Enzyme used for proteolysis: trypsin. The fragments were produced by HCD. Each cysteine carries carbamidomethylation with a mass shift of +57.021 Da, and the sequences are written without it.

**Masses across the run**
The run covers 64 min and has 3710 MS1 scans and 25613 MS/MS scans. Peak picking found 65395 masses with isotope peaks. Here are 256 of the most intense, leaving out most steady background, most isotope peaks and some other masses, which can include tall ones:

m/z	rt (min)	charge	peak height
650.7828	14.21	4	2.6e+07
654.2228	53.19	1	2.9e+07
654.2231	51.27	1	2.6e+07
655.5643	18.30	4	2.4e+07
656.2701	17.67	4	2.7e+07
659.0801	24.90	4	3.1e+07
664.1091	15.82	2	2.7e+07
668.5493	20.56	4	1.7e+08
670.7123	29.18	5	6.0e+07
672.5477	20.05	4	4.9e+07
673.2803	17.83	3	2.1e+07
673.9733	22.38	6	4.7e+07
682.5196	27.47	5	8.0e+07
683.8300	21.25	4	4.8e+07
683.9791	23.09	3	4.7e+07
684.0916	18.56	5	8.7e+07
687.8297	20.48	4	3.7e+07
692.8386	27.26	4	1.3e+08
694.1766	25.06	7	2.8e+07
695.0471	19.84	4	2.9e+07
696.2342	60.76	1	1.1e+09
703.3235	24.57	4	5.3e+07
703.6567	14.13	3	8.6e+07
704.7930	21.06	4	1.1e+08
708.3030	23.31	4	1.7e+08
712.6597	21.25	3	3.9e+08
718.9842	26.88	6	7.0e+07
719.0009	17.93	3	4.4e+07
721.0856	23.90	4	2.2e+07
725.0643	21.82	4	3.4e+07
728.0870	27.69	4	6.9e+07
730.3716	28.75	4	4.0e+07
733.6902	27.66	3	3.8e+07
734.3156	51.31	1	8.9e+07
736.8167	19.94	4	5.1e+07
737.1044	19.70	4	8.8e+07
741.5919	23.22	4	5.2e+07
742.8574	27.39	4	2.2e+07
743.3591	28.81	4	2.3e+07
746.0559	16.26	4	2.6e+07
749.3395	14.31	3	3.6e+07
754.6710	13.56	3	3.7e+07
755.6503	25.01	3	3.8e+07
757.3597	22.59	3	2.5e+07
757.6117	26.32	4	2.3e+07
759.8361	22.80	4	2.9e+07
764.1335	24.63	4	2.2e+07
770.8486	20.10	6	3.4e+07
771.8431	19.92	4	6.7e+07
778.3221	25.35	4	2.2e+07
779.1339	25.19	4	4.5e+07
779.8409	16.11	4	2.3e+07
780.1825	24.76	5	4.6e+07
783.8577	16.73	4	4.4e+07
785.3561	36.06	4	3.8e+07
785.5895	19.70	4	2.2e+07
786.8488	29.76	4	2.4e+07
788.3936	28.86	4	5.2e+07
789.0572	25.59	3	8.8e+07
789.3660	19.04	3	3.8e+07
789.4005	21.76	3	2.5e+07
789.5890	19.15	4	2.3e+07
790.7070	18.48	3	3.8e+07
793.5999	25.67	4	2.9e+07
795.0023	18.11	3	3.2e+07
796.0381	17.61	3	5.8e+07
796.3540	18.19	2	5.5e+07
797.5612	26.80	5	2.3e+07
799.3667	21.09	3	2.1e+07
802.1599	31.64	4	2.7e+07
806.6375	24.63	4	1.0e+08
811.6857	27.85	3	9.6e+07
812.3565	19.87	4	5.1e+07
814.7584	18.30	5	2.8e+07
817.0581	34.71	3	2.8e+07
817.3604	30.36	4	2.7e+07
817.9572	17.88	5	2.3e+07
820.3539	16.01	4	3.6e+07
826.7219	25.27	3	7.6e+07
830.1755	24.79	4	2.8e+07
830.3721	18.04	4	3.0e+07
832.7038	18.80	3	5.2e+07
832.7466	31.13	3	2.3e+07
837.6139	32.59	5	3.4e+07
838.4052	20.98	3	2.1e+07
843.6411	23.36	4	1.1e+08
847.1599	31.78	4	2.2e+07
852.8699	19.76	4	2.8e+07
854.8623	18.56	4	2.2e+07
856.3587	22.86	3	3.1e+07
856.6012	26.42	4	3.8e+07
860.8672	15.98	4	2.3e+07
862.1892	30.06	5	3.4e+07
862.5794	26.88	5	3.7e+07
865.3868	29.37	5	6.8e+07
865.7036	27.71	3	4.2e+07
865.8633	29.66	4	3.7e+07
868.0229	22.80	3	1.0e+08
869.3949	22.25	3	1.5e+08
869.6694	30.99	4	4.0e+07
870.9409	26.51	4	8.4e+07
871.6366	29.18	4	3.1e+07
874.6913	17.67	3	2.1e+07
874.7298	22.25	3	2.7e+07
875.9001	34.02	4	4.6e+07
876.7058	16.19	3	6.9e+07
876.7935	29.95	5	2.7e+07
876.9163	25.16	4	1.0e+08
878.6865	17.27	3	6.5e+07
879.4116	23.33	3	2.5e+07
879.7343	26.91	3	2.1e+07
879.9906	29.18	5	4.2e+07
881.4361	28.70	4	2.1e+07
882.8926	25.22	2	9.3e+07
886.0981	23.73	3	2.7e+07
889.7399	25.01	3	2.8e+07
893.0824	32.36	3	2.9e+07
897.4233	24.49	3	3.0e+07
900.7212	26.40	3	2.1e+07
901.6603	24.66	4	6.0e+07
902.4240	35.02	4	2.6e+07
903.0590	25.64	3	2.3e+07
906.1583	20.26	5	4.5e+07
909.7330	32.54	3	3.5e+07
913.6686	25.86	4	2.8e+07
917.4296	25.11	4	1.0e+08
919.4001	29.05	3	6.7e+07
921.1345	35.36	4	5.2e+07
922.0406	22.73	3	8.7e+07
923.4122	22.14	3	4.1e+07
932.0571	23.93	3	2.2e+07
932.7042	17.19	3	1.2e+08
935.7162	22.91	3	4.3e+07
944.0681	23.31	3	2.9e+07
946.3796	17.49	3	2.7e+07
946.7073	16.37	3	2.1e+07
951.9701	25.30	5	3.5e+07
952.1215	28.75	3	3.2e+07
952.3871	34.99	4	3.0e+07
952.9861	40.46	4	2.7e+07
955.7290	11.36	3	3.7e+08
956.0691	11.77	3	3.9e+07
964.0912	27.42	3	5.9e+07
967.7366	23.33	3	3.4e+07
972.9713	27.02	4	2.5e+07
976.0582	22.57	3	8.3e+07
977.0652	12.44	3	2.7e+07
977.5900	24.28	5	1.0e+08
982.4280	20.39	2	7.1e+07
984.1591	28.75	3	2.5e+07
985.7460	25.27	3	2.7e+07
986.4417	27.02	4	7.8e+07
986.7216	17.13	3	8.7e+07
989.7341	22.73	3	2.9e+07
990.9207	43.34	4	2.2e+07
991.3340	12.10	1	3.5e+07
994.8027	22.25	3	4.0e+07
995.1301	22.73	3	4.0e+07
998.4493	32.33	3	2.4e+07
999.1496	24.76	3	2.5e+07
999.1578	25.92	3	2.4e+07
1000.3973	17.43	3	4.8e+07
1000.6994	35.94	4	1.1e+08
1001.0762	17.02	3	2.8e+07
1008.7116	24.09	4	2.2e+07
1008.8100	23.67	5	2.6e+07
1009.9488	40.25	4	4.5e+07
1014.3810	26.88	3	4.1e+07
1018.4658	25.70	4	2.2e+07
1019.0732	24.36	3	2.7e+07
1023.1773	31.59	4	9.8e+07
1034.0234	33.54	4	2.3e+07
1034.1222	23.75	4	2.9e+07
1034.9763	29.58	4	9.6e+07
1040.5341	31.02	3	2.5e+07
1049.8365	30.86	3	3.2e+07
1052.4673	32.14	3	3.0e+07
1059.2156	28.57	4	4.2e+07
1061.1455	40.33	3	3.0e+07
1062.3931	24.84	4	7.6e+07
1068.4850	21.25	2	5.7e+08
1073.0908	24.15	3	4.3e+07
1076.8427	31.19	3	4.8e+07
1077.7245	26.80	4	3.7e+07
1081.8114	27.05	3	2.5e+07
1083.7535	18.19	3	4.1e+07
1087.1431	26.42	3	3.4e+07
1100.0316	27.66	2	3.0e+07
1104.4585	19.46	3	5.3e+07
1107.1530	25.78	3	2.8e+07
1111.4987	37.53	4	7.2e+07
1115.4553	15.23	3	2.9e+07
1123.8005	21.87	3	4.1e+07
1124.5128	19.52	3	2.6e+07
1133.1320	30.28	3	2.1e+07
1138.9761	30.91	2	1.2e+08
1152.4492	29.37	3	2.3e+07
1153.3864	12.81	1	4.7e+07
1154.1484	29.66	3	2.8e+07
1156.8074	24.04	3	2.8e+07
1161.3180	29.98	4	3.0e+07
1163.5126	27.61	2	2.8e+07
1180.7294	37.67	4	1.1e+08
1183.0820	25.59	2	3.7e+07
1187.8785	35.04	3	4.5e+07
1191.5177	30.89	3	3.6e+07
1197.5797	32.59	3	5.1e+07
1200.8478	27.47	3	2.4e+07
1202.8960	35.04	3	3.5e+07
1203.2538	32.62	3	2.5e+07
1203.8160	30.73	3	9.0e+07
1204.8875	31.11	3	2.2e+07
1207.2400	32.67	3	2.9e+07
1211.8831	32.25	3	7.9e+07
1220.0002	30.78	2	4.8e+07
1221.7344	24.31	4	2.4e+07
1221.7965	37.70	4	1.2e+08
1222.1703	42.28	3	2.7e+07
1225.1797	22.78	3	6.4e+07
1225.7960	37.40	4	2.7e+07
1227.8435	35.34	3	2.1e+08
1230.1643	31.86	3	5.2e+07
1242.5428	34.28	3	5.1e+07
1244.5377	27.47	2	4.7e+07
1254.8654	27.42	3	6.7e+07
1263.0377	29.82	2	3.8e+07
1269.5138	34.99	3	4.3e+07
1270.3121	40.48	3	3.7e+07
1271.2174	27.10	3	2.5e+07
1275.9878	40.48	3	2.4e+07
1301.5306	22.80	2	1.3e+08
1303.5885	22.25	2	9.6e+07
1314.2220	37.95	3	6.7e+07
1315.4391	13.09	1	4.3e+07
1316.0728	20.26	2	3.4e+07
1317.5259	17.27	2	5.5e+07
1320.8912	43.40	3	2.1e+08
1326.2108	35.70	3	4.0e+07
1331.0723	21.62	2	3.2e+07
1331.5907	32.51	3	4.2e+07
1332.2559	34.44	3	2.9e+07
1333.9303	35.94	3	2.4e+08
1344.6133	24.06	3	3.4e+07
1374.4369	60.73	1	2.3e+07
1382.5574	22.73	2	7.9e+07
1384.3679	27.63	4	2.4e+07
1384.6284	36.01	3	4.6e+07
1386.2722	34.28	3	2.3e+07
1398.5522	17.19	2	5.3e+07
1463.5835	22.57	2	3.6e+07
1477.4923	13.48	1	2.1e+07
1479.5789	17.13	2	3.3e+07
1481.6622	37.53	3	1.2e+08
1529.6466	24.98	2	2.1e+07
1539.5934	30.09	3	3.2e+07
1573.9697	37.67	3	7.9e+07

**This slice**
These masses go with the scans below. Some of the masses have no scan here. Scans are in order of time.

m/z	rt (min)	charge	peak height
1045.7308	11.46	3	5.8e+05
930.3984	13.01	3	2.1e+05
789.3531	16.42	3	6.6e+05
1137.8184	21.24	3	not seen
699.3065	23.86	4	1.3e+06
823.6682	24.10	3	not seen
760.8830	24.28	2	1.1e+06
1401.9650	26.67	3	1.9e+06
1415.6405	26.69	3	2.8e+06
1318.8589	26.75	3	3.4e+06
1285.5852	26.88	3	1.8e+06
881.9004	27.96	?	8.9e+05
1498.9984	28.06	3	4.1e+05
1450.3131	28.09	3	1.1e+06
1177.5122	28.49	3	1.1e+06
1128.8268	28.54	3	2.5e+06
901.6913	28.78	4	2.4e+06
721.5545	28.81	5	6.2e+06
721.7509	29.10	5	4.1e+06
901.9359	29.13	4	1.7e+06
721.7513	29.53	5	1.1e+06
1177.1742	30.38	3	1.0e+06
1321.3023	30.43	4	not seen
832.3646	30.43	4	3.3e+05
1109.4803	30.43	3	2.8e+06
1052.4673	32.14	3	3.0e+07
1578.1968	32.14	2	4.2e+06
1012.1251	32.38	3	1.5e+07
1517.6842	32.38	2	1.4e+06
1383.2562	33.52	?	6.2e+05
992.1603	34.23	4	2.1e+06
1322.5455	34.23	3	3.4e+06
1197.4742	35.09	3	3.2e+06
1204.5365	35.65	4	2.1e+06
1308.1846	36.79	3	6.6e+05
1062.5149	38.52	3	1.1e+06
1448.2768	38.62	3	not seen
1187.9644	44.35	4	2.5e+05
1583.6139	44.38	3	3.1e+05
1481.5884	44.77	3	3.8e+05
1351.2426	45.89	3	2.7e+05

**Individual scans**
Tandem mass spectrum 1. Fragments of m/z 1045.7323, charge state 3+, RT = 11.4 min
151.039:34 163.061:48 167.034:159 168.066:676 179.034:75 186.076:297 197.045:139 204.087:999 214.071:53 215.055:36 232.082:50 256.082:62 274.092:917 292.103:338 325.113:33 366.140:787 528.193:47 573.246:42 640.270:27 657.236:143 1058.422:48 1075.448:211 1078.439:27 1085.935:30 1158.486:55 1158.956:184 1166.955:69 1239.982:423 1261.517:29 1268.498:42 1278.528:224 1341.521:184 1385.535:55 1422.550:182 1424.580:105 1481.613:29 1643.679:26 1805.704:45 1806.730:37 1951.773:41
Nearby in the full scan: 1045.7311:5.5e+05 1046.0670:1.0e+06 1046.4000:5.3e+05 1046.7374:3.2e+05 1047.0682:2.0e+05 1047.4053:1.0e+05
Fragment annotation: 168.07 is oxonium HexNAc-2H2O, 186.08 is oxonium HexNAc-H2O, 204.09 is oxonium HexNAc, 274.09 is oxonium NeuAc-H2O, 292.10 is oxonium NeuAc, 366.14 is oxonium HexHexNAc, 528.19 is oxonium Hex2HexNAc, 573.25 is y4, 640.27 is b6, 657.24 is oxonium HexHexNAcNeuAc, 1075.45 is Y0, 1278.53 is Y1, 1424.58 is Y1+Fuc, 1481.61 is Y2, 1643.68 is Y3, 1805.70 is Y4
Best hit: N[Glycan:HexNAc4Hex5Fuc1NeuAc1]TTGEHCEK [90%]

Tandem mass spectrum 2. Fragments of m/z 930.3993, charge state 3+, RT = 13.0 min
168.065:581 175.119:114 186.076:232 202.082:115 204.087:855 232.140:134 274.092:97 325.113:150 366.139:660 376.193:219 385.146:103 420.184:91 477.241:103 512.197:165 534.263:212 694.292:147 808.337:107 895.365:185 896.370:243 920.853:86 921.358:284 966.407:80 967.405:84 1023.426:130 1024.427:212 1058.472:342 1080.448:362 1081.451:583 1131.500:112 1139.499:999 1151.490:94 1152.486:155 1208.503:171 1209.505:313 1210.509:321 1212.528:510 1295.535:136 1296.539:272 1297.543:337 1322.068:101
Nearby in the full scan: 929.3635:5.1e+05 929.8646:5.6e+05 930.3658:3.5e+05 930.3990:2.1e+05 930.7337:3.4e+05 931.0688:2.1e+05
Fragment annotation: 175.12 is y1, 202.08 is int(SGG), 232.14 is y2, 376.19 is y4, 477.24 is y5, 534.26 is y6, 694.29 is y7, 808.34 is y8, 895.37 is y9, 896.37 is y9+i, 920.85 is y22-NH3^2, 921.36 is y22-NH3^2+i, 966.41 is y10, 967.41 is y10+i, 1023.43 is y11, 1024.43 is y11+i, 1080.45 is y12, 1081.45 is y12+i, 1151.49 is y13, 1152.49 is y13+i, 1208.50 is y14, 1209.51 is y14+i, 1210.51 is y14+2i, 1295.54 is y15, 1296.54 is y15+i, 1297.54 is y15+2i
Best hit: M[Oxidation]AAAAVQGGRSGGSGGCSGAGGASNCGTGSGR as its M+3 isotope [90%]

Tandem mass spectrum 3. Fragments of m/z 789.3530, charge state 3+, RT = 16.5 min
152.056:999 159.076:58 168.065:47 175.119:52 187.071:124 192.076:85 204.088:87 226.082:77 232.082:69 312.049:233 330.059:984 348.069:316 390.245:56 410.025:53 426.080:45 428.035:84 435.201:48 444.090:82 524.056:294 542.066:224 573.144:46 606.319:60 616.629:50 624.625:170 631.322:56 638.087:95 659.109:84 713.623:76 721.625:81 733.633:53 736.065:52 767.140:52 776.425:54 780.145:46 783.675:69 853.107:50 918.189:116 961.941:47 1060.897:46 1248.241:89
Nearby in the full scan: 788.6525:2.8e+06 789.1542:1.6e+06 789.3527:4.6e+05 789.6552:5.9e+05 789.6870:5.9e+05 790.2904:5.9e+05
Fragment annotation: 159.08 is a2, 175.12 is y1, 187.07 is b2, 390.25 is y3, 606.32 is y5, 776.43 is y7, 783.68 is p-NH3^3, 961.94 is y18^2
Best hit: GEADANQNNGTSSQDTAVTDSKR [90%]

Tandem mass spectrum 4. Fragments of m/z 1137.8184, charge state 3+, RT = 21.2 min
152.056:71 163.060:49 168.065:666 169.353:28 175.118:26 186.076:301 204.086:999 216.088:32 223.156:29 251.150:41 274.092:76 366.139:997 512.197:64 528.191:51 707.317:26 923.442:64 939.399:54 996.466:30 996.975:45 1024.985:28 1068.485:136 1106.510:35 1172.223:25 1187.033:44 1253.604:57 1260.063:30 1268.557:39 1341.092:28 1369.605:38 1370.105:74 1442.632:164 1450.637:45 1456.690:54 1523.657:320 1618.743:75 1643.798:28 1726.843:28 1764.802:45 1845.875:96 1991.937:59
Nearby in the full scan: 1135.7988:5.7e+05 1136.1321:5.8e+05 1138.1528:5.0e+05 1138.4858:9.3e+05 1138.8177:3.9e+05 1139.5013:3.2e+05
Fragment annotation: none
Best hit: none found

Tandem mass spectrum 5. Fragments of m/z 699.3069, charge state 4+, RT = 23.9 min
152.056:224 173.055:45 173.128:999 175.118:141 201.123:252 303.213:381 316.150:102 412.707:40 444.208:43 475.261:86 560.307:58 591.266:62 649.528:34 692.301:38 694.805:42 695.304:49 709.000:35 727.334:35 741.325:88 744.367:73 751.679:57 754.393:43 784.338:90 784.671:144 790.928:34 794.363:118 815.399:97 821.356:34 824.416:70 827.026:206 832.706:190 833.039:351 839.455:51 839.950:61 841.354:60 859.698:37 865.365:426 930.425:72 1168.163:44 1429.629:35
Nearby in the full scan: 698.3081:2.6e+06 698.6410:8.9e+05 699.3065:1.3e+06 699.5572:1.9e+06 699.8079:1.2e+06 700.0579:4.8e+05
Fragment annotation: 173.06 is int(DG), 173.13 is a2, 175.12 is y1, 201.12 is b2, 303.21 is y2, 316.15 is b3, 444.21 is b5, 475.26 is y4, 591.27 is y11^2, 692.30 is y19^3, 694.81 is p-H2O^4, 727.33 is y7-NH3, 741.33 is y20^3, 744.37 is y7, 784.34 is y21^3, 784.67 is y21^3+i, 815.40 is y8, 827.03 is y23^3, 865.37 is y24^3, 930.43 is y9
Best hit: SLDGAEFSRPAS[Phospho]VSENHDAGPDGDKR [35%] or SLDGAEFSRPASVS[Phospho]ENHDAGPDGDKR [25%] or SLDGAEFS[Phospho]RPASVSENHDAGPDGDKR [25%] or something unlisted [15%]
Positional isomers that this scan does not fully resolve.

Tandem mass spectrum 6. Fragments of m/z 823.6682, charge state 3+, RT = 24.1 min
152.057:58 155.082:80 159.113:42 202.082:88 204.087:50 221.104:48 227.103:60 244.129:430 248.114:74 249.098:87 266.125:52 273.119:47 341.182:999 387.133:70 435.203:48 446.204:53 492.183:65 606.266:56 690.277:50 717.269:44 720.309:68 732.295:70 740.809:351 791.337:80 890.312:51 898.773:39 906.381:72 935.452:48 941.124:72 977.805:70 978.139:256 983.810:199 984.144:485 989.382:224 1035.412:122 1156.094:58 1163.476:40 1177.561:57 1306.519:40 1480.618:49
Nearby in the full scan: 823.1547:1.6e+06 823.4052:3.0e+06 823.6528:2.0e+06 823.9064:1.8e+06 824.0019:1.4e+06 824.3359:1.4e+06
Fragment annotation: 202.08 is b3, 273.12 is b4, 387.13 is int(PEC), 435.20 is y3, 446.20 is int(PGYQ), 606.27 is y5, 690.28 is int(PGYQED), 717.27 is int(PECACV), 720.31 is y6, 732.30 is y13-NH3^2, 740.81 is y13^2, 890.31 is b9, 906.38 is y8, 989.38 is b10, 1035.41 is y9, 1163.48 is y10, 1306.52 is b13, 1480.62 is y13
Best hit: SGGAPECACVPGYQEDANGNCQK [99%]

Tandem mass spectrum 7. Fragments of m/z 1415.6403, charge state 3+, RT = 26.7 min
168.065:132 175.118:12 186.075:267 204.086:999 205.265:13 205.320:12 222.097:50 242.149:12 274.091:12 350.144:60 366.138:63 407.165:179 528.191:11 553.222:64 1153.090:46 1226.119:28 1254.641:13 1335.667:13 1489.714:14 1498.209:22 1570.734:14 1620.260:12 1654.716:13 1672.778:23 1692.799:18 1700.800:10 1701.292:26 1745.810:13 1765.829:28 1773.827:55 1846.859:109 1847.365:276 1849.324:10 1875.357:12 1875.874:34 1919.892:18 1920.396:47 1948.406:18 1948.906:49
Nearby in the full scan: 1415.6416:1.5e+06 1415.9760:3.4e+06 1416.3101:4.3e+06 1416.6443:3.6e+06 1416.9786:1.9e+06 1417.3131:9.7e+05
Fragment annotation: none
Best hit: no reliable match

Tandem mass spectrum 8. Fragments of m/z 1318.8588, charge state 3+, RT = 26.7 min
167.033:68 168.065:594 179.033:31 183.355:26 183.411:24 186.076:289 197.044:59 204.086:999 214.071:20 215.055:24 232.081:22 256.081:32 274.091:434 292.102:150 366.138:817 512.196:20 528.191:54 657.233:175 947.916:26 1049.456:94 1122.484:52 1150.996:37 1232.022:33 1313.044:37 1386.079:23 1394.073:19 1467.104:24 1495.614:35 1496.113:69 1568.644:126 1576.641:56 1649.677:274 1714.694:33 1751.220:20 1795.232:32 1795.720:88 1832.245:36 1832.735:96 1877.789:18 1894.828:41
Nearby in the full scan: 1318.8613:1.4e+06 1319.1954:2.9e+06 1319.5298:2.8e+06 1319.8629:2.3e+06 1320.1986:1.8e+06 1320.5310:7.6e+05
Fragment annotation: none
Best hit: unassigned

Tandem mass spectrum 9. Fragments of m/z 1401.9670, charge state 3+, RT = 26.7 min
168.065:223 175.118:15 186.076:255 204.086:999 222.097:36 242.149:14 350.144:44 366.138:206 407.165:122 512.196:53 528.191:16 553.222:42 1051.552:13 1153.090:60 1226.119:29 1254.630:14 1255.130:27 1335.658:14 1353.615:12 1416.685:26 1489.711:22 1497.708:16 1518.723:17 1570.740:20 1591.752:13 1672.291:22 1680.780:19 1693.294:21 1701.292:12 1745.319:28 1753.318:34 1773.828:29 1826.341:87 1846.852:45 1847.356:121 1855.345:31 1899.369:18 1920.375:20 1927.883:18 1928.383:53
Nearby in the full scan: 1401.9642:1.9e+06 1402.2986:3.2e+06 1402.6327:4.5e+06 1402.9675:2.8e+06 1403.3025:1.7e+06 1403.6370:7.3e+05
Fragment annotation: none
Best hit: not identified

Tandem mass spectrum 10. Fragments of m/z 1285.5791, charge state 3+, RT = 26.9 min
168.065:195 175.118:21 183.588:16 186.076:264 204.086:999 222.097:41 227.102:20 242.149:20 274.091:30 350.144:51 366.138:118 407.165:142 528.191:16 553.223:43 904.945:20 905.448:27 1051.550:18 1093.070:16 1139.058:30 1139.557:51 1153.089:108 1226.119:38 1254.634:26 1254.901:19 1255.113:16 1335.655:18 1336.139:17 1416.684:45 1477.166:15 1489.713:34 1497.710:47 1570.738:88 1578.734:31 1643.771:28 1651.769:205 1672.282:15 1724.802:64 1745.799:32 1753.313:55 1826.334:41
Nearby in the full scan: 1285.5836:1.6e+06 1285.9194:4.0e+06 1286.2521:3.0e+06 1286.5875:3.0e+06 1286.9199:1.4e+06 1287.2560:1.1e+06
Fragment annotation: none
Best hit: unknown

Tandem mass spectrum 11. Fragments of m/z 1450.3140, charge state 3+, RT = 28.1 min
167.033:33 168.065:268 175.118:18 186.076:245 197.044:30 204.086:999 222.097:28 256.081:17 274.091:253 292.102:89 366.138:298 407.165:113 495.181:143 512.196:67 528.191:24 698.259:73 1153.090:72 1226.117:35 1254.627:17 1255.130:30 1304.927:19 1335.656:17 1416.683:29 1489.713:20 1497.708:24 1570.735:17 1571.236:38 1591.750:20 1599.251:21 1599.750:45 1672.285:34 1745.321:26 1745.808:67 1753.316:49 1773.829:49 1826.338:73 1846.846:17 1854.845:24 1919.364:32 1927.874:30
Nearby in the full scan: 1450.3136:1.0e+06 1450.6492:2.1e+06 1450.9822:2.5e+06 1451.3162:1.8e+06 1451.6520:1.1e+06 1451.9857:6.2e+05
Fragment annotation: none
Best hit: not identified

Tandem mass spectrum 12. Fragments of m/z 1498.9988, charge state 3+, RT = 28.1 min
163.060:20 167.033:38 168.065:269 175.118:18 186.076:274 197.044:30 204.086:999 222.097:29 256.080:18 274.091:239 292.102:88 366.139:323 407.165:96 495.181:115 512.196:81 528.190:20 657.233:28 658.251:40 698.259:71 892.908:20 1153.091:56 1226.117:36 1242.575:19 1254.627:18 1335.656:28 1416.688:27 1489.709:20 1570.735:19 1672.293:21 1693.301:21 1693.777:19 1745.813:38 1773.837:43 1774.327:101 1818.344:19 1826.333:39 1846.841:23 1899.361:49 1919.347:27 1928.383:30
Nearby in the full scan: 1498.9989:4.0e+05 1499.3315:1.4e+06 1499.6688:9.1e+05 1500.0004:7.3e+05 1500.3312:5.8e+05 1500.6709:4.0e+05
Fragment annotation: none
Best hit: none found

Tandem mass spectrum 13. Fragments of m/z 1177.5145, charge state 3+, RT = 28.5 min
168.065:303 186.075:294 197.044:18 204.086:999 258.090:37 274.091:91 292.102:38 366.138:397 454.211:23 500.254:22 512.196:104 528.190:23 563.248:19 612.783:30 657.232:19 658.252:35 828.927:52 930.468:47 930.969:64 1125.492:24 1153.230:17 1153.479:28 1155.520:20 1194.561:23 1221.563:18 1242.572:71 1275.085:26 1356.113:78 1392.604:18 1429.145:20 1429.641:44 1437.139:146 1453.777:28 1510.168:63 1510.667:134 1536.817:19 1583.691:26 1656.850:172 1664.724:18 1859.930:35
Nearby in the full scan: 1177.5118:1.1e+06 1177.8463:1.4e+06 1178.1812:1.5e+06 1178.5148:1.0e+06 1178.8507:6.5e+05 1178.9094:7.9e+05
Fragment annotation: none
Best hit: unknown

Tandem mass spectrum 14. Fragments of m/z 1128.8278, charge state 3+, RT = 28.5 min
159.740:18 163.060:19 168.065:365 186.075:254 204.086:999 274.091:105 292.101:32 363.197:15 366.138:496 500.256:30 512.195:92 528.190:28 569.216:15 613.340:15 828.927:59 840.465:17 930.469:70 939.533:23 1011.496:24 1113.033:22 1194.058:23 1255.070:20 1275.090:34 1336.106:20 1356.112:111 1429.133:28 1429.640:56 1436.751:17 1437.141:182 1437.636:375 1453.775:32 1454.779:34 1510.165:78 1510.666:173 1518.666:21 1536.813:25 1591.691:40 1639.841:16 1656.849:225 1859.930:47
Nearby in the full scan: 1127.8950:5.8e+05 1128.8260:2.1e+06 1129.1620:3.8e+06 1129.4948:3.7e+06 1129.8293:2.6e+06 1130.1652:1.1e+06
Fragment annotation: 168.07 is oxonium HexNAc-2H2O, 186.08 is oxonium HexNAc-H2O, 204.09 is oxonium HexNAc, 363.20 is y3, 366.14 is oxonium HexHexNAc, 500.26 is y4, 512.20 is oxonium HexHexNAcFuc, 528.19 is oxonium Hex2HexNAc, 613.34 is y5, 828.93 is Y1^2, 840.47 is y7, 930.47 is Y2^2, 939.53 is y8, 1011.50 is Y3^2, 1453.78 is Y0, 1454.78 is Y0+i, 1656.85 is Y1, 1859.93 is Y2
Best hit: GNETIVNLIHSTR plus an N-glycan near 1931 Da; its composition is open [90%]

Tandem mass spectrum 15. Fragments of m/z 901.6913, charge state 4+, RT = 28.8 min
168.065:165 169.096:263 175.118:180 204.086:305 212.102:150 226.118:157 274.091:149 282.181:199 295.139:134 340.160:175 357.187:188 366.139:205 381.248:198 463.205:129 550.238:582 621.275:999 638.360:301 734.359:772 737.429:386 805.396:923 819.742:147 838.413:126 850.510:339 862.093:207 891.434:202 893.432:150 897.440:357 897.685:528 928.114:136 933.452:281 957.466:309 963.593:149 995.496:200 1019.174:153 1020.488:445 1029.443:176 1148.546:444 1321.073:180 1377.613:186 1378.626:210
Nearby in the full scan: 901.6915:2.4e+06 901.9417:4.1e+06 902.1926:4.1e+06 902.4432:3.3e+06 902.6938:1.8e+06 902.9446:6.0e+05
Fragment annotation: 169.10 is int(PA), 175.12 is y1, 212.10 is int(NP), 226.12 is b2-NH3, 282.18 is int(PAI), 340.16 is b3-NH3, 357.19 is b3, 381.25 is int(PAIV), 463.21 is y3, 550.24 is y4, 621.28 is y5, 638.36 is b6, 734.36 is y6, 737.43 is b7, 805.40 is y7, 838.41 is b23^3, 850.51 is b8, 862.09 is b24^3, 897.44 is p-NH3^4, 897.69 is p-NH3^4+i, 933.45 is y8, 957.47 is b27^3, 963.59 is b9, 1020.49 is y9, 1029.44 is y18^2, 1148.55 is y11, 1321.07 is y24^2, 1377.61 is y13, 1378.63 is y13+i
Best hit: KNNPAIVIIGNNGQIHYDHQNDGASQALASCQR [99%]

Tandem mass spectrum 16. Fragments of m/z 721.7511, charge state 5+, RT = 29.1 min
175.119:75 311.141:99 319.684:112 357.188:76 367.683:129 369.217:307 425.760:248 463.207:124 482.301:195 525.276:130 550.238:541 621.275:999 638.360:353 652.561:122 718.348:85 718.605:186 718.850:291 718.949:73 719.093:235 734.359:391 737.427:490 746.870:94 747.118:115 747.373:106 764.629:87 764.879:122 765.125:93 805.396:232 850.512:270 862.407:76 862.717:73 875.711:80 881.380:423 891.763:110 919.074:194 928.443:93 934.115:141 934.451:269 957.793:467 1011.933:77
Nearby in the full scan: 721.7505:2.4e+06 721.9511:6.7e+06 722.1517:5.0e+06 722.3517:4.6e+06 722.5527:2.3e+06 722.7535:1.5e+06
Relative to scan 15, this peptide measures about 0.98 Da heavier. The peaks in common include scan 15's b7, b8, y1, y3, y4, y5, y6 and y7. Shifted by that mass, divided by the ion's charge: scan 15's b27^3 to 957.79.
Fragment annotation: 175.12 is y1, 311.14 is y5^2, 319.68 is b6^2, 357.19 is b3, 367.68 is y6^2, 369.22 is b7^2, 425.76 is b8^2, 463.21 is y3, 482.30 is b9^2, 525.28 is b5, 550.24 is y4, 621.28 is y5, 638.36 is b6, 718.35 is p-NH3^5, 734.36 is y6, 737.43 is b7, 805.40 is y7, 850.51 is b8, 881.38 is y24^3, 919.07 is y25^3, 934.12 is b26^3, 934.45 is b26^3+i, 957.79 is b27^3
Best hit: KNNPAIVIIGNN[Deamidated]GQIHYDHQNDGASQALASCQR [55%] or KNNPAIVIIGNNGQIHYDHQN[Deamidated]DGASQALASCQR [15%] or KNNPAIVIIGN[Deamidated]NGQIHYDHQNDGASQALASCQR [10%] or KNNPAIVIIGNNGQIHYDHQNDGASQ[Deamidated]ALASCQR [5%] or something unlisted [15%]
Positional isomers that this scan does not fully resolve.

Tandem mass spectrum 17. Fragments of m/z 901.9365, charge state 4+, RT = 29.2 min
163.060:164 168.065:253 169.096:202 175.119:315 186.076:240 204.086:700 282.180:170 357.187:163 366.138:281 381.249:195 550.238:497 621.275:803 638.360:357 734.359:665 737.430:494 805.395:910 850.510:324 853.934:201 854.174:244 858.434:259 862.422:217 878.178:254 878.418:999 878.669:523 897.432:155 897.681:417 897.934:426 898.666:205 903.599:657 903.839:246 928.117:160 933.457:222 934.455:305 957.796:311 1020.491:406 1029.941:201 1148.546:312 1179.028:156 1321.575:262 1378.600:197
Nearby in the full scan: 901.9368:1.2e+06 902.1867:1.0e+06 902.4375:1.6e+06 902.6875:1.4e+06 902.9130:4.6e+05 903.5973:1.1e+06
Compared with scan 15, the neutral mass is about 0.98 Da heavier. Shared peaks include that scan's y1, y4, y5, y6, y7, y8, y9 and y11. Shifted by that mass, divided by the ion's charge: that scan's b24^3 to 862.42, b27^3 to 957.80, y13 to 1378.60, y18^2 to 1029.94, y24^2 to 1321.58.
Fragment annotation: 169.10 is int(PA), 175.12 is y1, 282.18 is int(PAI), 357.19 is b3, 381.25 is int(PAIV), 550.24 is y4, 621.28 is y5, 638.36 is b6, 734.36 is y6, 737.43 is b7, 805.40 is y7, 850.51 is b8, 862.42 is b24^3, 897.43 is p-H2O^4, 897.68 is p-NH3^4, 897.93 is p-NH3^4+i, 933.46 is y8, 957.80 is b27^3, 1020.49 is y9, 1029.94 is y18^2, 1148.55 is y11, 1179.03 is y21^2, 1321.58 is y24^2, 1378.60 is y13
Best hit: KNNPAIVIIGNNGQIHYDHQN[Deamidated]DGASQALASCQR [95%]

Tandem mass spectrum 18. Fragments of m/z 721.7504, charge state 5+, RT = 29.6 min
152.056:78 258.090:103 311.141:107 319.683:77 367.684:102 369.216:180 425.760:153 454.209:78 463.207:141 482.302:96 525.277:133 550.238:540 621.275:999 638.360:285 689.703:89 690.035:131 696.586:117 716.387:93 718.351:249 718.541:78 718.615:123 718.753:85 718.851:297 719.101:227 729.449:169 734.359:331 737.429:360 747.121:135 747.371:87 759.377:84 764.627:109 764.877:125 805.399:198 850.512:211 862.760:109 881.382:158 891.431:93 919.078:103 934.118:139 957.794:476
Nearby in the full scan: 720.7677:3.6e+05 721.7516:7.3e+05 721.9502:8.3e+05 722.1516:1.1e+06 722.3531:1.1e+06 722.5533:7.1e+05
The same neutral mass as scan 17, at another charge and at about the same time. A modification may sit on another residue here, which would move the fragments between the two sites. Shared peaks include scan 17's b6, b7, b8, b27^3, y4, y5, y6 and y7.
Fragment annotation: 311.14 is y5^2, 319.68 is b6^2, 367.68 is y6^2, 369.22 is b7^2, 425.76 is b8^2, 463.21 is y3, 482.30 is b9^2, 525.28 is b5, 550.24 is y4, 621.28 is y5, 638.36 is b6, 718.35 is p-NH3^5, 734.36 is y6, 737.43 is b7, 805.40 is y7, 850.51 is b8, 881.38 is y24^3, 891.43 is b25^3, 919.08 is y25^3, 934.12 is b26^3, 957.79 is b27^3
Best hit: KNNPAIVIIGNN[Deamidated]GQIHYDHQNDGASQALASCQR [55%] or KNNPAIVIIGNNGQIHYDHQN[Deamidated]DGASQALASCQR [15%] or KNNPAIVIIGN[Deamidated]NGQIHYDHQNDGASQALASCQR [10%] or something unlisted [20%]
Positional isomers that this scan does not fully resolve.

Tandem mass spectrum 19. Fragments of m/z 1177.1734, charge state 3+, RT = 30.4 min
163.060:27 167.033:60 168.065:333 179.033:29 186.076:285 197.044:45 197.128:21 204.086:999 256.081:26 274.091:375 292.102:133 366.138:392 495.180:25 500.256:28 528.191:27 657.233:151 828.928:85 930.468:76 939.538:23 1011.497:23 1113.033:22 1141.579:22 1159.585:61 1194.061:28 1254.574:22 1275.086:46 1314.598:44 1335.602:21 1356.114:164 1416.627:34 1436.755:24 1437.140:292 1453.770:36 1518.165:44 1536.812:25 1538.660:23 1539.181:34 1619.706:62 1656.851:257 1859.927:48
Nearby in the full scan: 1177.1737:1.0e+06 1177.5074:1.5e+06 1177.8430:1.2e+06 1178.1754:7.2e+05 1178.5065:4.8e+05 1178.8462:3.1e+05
Fragment annotation: none
Best hit: unknown

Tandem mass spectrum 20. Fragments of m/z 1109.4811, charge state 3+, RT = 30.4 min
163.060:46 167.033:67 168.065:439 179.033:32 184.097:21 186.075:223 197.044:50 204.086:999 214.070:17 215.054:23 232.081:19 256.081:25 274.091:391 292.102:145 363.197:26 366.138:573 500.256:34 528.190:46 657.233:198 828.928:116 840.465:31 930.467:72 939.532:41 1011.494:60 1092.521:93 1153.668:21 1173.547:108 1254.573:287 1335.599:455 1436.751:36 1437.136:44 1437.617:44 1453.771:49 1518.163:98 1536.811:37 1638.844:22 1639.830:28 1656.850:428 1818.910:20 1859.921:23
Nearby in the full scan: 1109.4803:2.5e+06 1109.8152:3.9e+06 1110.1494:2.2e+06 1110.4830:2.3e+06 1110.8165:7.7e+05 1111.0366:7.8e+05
Fragment annotation: 168.07 is oxonium HexNAc-2H2O, 186.08 is oxonium HexNAc-H2O, 204.09 is oxonium HexNAc, 274.09 is oxonium NeuAc-H2O, 292.10 is oxonium NeuAc, 363.20 is y3, 366.14 is oxonium HexHexNAc, 500.26 is y4, 528.19 is oxonium Hex2HexNAc, 657.23 is oxonium HexHexNAcNeuAc, 828.93 is Y1^2, 840.47 is y7, 930.47 is Y2^2, 939.53 is y8, 1011.49 is Y3^2, 1092.52 is Y4^2, 1153.67 is y10, 1173.55 is Y5^2, 1453.77 is Y0, 1656.85 is Y1, 1859.92 is Y2
Best hit: GN[Glycan:HexNAc3Hex6NeuAc1]ETIVNLIHSTR [90%]

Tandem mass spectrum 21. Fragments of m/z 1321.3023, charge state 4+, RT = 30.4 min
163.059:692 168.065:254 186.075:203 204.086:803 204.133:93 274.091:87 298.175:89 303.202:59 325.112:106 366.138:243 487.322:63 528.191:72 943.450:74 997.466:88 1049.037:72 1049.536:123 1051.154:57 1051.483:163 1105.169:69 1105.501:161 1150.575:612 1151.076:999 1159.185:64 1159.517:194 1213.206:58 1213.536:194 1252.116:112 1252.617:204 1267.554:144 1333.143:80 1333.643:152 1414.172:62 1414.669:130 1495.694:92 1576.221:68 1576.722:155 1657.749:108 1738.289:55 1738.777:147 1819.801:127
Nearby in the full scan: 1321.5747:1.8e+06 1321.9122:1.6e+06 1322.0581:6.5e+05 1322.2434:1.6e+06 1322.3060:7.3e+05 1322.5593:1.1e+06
Fragment annotation: 168.07 is oxonium HexNAc-2H2O, 186.08 is oxonium HexNAc-H2O, 204.09 is oxonium HexNAc, 204.13 is y2, 274.09 is oxonium NeuAc-H2O, 298.18 is b3-H2O, 303.20 is y3, 366.14 is oxonium HexHexNAc, 487.32 is y5, 528.19 is oxonium Hex2HexNAc, 1049.04 is Y0^2, 1049.54 is Y0^2+i, 1150.58 is Y1^2, 1151.08 is Y1^2+i, 1159.52 is b10, 1252.12 is Y2^2, 1252.62 is Y2^2+i, 1333.14 is Y3^2, 1333.64 is Y3^2+i, 1414.17 is Y4^2, 1414.67 is Y4^2+i
Best hit: TTLVDNNTWNNSHIALVGK and an N-glycan of composition HexNAc5Hex8NeuAc3 (+3185.106 Da), position not fixed by the fragments [90%]

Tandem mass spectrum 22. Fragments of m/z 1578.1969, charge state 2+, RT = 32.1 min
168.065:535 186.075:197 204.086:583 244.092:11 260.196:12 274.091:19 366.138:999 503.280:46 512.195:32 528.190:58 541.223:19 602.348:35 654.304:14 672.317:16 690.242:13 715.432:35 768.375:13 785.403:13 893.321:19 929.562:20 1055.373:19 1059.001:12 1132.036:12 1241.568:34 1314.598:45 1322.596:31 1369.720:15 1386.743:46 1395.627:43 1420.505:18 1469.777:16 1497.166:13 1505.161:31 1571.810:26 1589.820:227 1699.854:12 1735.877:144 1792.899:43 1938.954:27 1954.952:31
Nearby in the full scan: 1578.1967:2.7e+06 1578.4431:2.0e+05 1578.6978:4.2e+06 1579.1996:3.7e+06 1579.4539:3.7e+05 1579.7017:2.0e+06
Fragment annotation: 168.07 is oxonium HexNAc-2H2O, 186.08 is oxonium HexNAc-H2O, 204.09 is oxonium HexNAc, 244.09 is int(NE), 260.20 is y2, 366.14 is oxonium HexHexNAc, 503.28 is y4, 512.20 is oxonium HexHexNAcFuc, 528.19 is oxonium Hex2HexNAc, 541.22 is b5-H2O, 602.35 is y5, 654.30 is b6-H2O, 672.32 is b6, 715.43 is y6, 768.38 is b7-NH3, 785.40 is b7, 929.56 is y8, 1059.00 is Y4^2, 1386.74 is Y0, 1589.82 is Y1, 1735.88 is Y1+Fuc, 1792.90 is Y2, 1938.95 is Y2+Fuc, 1954.95 is Y3
Best hit: EVN[Glycan:HexNAc4Hex5Fuc1]DTLLVNELK [90%]

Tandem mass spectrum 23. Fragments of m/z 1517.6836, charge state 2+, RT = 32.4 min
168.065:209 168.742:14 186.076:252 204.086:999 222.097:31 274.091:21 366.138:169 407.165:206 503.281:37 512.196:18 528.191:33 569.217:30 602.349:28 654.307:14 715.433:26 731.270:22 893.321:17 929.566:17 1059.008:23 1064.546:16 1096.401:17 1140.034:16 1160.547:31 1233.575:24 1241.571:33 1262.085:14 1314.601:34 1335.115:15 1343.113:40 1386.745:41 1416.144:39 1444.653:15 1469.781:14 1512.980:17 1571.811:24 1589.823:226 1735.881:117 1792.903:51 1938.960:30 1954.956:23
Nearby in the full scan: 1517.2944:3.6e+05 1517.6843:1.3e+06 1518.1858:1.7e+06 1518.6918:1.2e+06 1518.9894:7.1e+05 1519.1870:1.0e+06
Fragment annotation: 168.07 is oxonium HexNAc-2H2O, 186.08 is oxonium HexNAc-H2O, 204.09 is oxonium HexNAc, 366.14 is oxonium HexHexNAc, 503.28 is y4, 512.20 is oxonium HexHexNAcFuc, 528.19 is oxonium Hex2HexNAc, 602.35 is y5, 654.31 is b6-H2O, 715.43 is y6, 929.57 is y8, 1059.01 is Y4^2, 1140.03 is Y5^2, 1386.75 is Y0, 1589.82 is Y1, 1735.88 is Y1+Fuc, 1792.90 is Y2, 1938.96 is Y2+Fuc, 1954.96 is Y3
Best hit: EVN[Glycan:HexNAc5Hex3Fuc1]DTLLVNELK [90%]

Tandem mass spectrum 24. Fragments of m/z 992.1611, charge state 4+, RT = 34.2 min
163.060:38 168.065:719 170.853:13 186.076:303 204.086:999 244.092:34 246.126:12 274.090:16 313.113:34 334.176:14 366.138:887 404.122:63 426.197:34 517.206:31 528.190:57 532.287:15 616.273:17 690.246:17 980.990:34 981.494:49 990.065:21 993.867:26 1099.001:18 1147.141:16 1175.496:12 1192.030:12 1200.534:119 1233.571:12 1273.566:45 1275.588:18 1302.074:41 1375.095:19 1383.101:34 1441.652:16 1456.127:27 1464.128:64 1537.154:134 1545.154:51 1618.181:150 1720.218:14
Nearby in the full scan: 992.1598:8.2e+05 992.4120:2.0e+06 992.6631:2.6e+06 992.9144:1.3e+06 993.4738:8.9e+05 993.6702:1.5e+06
Fragment annotation: 168.07 is oxonium HexNAc-2H2O, 186.08 is oxonium HexNAc-H2O, 204.09 is oxonium HexNAc, 244.09 is b2, 366.14 is oxonium HexHexNAc, 404.12 is b3, 517.21 is b4, 528.19 is oxonium Hex2HexNAc, 532.29 is y4, 616.27 is b5, 1099.00 is Y0^2, 1200.53 is Y1^2, 1273.57 is Y1+Fuc^2, 1302.07 is Y2^2, 1375.10 is Y2+Fuc^2, 1383.10 is Y3^2, 1464.13 is Y4^2, 1545.15 is Y5^2
Best hit: DQCIVDDITYNVN[Glycan:HexNAc4Hex5Fuc1]DTFHK [90%]

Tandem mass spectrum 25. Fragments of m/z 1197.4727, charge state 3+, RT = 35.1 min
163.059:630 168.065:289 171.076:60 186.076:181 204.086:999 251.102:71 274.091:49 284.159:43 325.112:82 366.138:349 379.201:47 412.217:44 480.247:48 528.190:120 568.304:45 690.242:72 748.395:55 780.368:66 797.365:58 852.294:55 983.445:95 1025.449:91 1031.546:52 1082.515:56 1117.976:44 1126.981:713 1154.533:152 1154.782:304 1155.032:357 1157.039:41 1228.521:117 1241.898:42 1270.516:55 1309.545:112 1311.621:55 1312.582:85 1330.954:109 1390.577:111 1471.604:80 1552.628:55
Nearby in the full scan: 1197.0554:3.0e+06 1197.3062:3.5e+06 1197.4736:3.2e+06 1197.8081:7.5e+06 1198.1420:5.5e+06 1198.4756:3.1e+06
Fragment annotation: none
Best hit: no peptide assigned

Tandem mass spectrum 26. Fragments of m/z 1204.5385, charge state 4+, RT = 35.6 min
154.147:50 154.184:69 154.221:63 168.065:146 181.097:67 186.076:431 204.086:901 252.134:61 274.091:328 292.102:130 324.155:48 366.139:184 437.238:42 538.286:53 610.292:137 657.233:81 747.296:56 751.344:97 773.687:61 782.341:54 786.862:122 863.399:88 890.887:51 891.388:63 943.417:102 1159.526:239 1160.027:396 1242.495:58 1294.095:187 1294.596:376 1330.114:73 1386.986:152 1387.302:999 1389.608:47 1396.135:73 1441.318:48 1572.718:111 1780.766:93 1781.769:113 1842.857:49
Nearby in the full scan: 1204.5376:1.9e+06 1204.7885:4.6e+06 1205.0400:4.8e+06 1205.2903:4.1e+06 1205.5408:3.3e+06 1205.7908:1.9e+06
Fragment annotation: none
Best hit: unidentified

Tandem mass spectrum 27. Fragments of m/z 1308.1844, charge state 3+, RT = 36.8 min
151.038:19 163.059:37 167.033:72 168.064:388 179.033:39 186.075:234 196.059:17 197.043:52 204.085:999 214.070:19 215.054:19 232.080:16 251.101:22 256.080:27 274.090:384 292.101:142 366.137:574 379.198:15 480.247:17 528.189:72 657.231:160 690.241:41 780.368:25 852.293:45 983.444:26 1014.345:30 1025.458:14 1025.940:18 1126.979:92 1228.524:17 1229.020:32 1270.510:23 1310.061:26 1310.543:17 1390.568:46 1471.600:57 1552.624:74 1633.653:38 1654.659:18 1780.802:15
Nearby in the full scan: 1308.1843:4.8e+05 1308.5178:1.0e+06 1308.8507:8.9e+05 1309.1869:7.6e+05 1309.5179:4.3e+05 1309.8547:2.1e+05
Fragment annotation: none
Best hit: unassigned

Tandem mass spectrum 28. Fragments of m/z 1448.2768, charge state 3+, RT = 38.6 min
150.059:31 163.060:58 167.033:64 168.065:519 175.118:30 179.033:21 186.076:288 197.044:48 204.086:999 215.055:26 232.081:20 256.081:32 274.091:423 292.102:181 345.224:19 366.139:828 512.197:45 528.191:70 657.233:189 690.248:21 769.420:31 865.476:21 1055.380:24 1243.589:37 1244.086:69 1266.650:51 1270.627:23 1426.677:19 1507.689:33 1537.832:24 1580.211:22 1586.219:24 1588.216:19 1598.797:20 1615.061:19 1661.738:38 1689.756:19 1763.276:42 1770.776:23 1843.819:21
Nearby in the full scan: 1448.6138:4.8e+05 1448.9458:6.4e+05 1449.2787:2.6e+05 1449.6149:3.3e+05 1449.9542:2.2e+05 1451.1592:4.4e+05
Fragment annotation: none
Best hit: unidentified

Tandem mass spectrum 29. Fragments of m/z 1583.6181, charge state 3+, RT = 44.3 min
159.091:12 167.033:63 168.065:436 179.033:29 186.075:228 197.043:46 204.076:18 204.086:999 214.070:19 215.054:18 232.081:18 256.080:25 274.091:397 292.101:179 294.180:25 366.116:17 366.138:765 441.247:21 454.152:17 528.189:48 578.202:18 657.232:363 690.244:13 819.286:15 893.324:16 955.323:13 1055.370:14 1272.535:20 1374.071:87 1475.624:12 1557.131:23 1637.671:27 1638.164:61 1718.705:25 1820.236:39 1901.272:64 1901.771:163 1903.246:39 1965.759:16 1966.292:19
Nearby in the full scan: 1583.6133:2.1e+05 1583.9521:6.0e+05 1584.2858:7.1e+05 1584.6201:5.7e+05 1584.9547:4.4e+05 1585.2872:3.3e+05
Fragment annotation: none
Best hit: unknown

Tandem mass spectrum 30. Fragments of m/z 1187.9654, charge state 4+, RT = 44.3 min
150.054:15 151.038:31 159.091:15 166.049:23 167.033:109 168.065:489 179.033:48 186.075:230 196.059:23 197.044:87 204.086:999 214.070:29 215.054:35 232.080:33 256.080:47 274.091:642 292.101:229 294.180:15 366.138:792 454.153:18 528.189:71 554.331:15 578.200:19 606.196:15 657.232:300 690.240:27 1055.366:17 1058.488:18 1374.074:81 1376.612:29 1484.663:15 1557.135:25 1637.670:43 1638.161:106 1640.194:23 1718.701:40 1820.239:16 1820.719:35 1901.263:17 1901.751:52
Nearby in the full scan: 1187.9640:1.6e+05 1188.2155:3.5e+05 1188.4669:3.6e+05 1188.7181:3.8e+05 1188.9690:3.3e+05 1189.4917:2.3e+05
Fragment annotation: none
Best hit: no peptide assigned

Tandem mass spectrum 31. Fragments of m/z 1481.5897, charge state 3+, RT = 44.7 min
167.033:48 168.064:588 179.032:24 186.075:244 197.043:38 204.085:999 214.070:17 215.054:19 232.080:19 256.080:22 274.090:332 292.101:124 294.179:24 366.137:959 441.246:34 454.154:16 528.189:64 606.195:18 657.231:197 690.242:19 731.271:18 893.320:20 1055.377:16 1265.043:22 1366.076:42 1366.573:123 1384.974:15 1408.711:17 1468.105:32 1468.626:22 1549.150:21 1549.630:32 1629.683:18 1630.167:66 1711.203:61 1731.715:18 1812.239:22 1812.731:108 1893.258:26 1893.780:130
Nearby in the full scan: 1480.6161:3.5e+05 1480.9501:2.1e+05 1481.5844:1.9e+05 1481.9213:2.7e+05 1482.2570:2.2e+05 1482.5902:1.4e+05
Fragment annotation: none
Best hit: none found

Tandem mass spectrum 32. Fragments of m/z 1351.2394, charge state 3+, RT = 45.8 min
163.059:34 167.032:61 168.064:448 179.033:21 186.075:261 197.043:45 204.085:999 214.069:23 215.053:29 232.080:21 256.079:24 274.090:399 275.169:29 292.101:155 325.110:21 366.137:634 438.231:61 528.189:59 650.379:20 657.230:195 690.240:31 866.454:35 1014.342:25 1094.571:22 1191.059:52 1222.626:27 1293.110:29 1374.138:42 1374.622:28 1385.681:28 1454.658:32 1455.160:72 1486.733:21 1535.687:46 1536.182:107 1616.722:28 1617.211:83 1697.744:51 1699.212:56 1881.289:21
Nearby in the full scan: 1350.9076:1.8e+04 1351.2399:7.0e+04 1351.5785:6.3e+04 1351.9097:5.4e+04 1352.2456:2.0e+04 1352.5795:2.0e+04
Fragment annotation: 168.06 is oxonium HexNAc-2H2O, 186.08 is oxonium HexNAc-H2O, 204.09 is oxonium HexNAc, 275.17 is y3, 366.14 is oxonium HexHexNAc, 438.23 is y4, 528.19 is oxonium Hex2HexNAc, 650.38 is y6, 866.45 is y8, 1094.57 is y10, 1191.06 is Y1^2, 1222.63 is y11, 1385.68 is y12, 1454.66 is Y4^2, 1455.16 is Y4^2+i, 1486.73 is y13, 1535.69 is Y5^2, 1536.18 is Y5^2+i
Best hit: SLTFNETYQDISELVYGAK carrying about 1874 Da of N-glycan of unsettled composition [90%]

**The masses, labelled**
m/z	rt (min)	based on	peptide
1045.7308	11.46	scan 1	N[Glycan:HexNAc4Hex5Fuc1NeuAc1]TTGEHCEK
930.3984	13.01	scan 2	M[Oxidation]AAAAVQGGRSGGSGGCSGAGGASNCGTGSGR as its M+3 isotope
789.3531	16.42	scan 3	GEADANQNNGTSSQDTAVTDSKR
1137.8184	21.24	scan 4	not assigned
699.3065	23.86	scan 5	SLDGAEFSRPAS[Phospho]VSENHDAGPDGDKR (site uncertain)
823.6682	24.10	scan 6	SGGAPECACVPGYQEDANGNCQK
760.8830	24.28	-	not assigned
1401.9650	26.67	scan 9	not assigned
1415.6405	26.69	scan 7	not assigned
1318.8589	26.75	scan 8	not assigned
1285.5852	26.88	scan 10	not assigned
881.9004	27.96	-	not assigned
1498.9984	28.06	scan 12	not assigned
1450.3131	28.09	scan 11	not assigned
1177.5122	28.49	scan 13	not assigned
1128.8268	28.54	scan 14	GNETIVNLIHSTR with an N-glycan of about 1931 Da, composition not settled
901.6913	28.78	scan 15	KNNPAIVIIGNNGQIHYDHQNDGASQALASCQR
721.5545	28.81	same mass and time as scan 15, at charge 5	KNNPAIVIIGNNGQIHYDHQNDGASQALASCQR
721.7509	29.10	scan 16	KNNPAIVIIGNN[Deamidated]GQIHYDHQNDGASQALASCQR (site uncertain)
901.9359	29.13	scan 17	KNNPAIVIIGNNGQIHYDHQN[Deamidated]DGASQALASCQR
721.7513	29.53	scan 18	KNNPAIVIIGNN[Deamidated]GQIHYDHQNDGASQALASCQR (uncertain)
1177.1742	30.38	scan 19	not assigned
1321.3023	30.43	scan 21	TTLVDNNTWNNSHIALVGK, carrying an N-glycan of composition HexNAc5Hex8NeuAc3 (+3185.106 Da) at an undetermined site
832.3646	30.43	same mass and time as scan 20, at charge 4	GN[Glycan:HexNAc3Hex6NeuAc1]ETIVNLIHSTR
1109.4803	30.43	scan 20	GN[Glycan:HexNAc3Hex6NeuAc1]ETIVNLIHSTR
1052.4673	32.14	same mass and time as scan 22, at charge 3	EVN[Glycan:HexNAc4Hex5Fuc1]DTLLVNELK
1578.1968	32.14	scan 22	EVN[Glycan:HexNAc4Hex5Fuc1]DTLLVNELK
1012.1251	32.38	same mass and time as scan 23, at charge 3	EVN[Glycan:HexNAc5Hex3Fuc1]DTLLVNELK
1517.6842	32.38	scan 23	EVN[Glycan:HexNAc5Hex3Fuc1]DTLLVNELK
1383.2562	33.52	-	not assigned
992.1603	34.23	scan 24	DQCIVDDITYNVN[Glycan:HexNAc4Hex5Fuc1]DTFHK
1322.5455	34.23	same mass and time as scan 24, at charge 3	DQCIVDDITYNVN[Glycan:HexNAc4Hex5Fuc1]DTFHK
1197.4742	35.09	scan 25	not assigned
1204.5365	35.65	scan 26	not assigned
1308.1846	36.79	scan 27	not assigned
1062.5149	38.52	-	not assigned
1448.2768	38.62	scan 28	not assigned
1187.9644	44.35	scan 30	not assigned
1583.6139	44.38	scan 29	not assigned
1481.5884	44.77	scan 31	not assigned
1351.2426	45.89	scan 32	SLTFNETYQDISELVYGAK plus an N-glycan near 1874 Da; its composition is open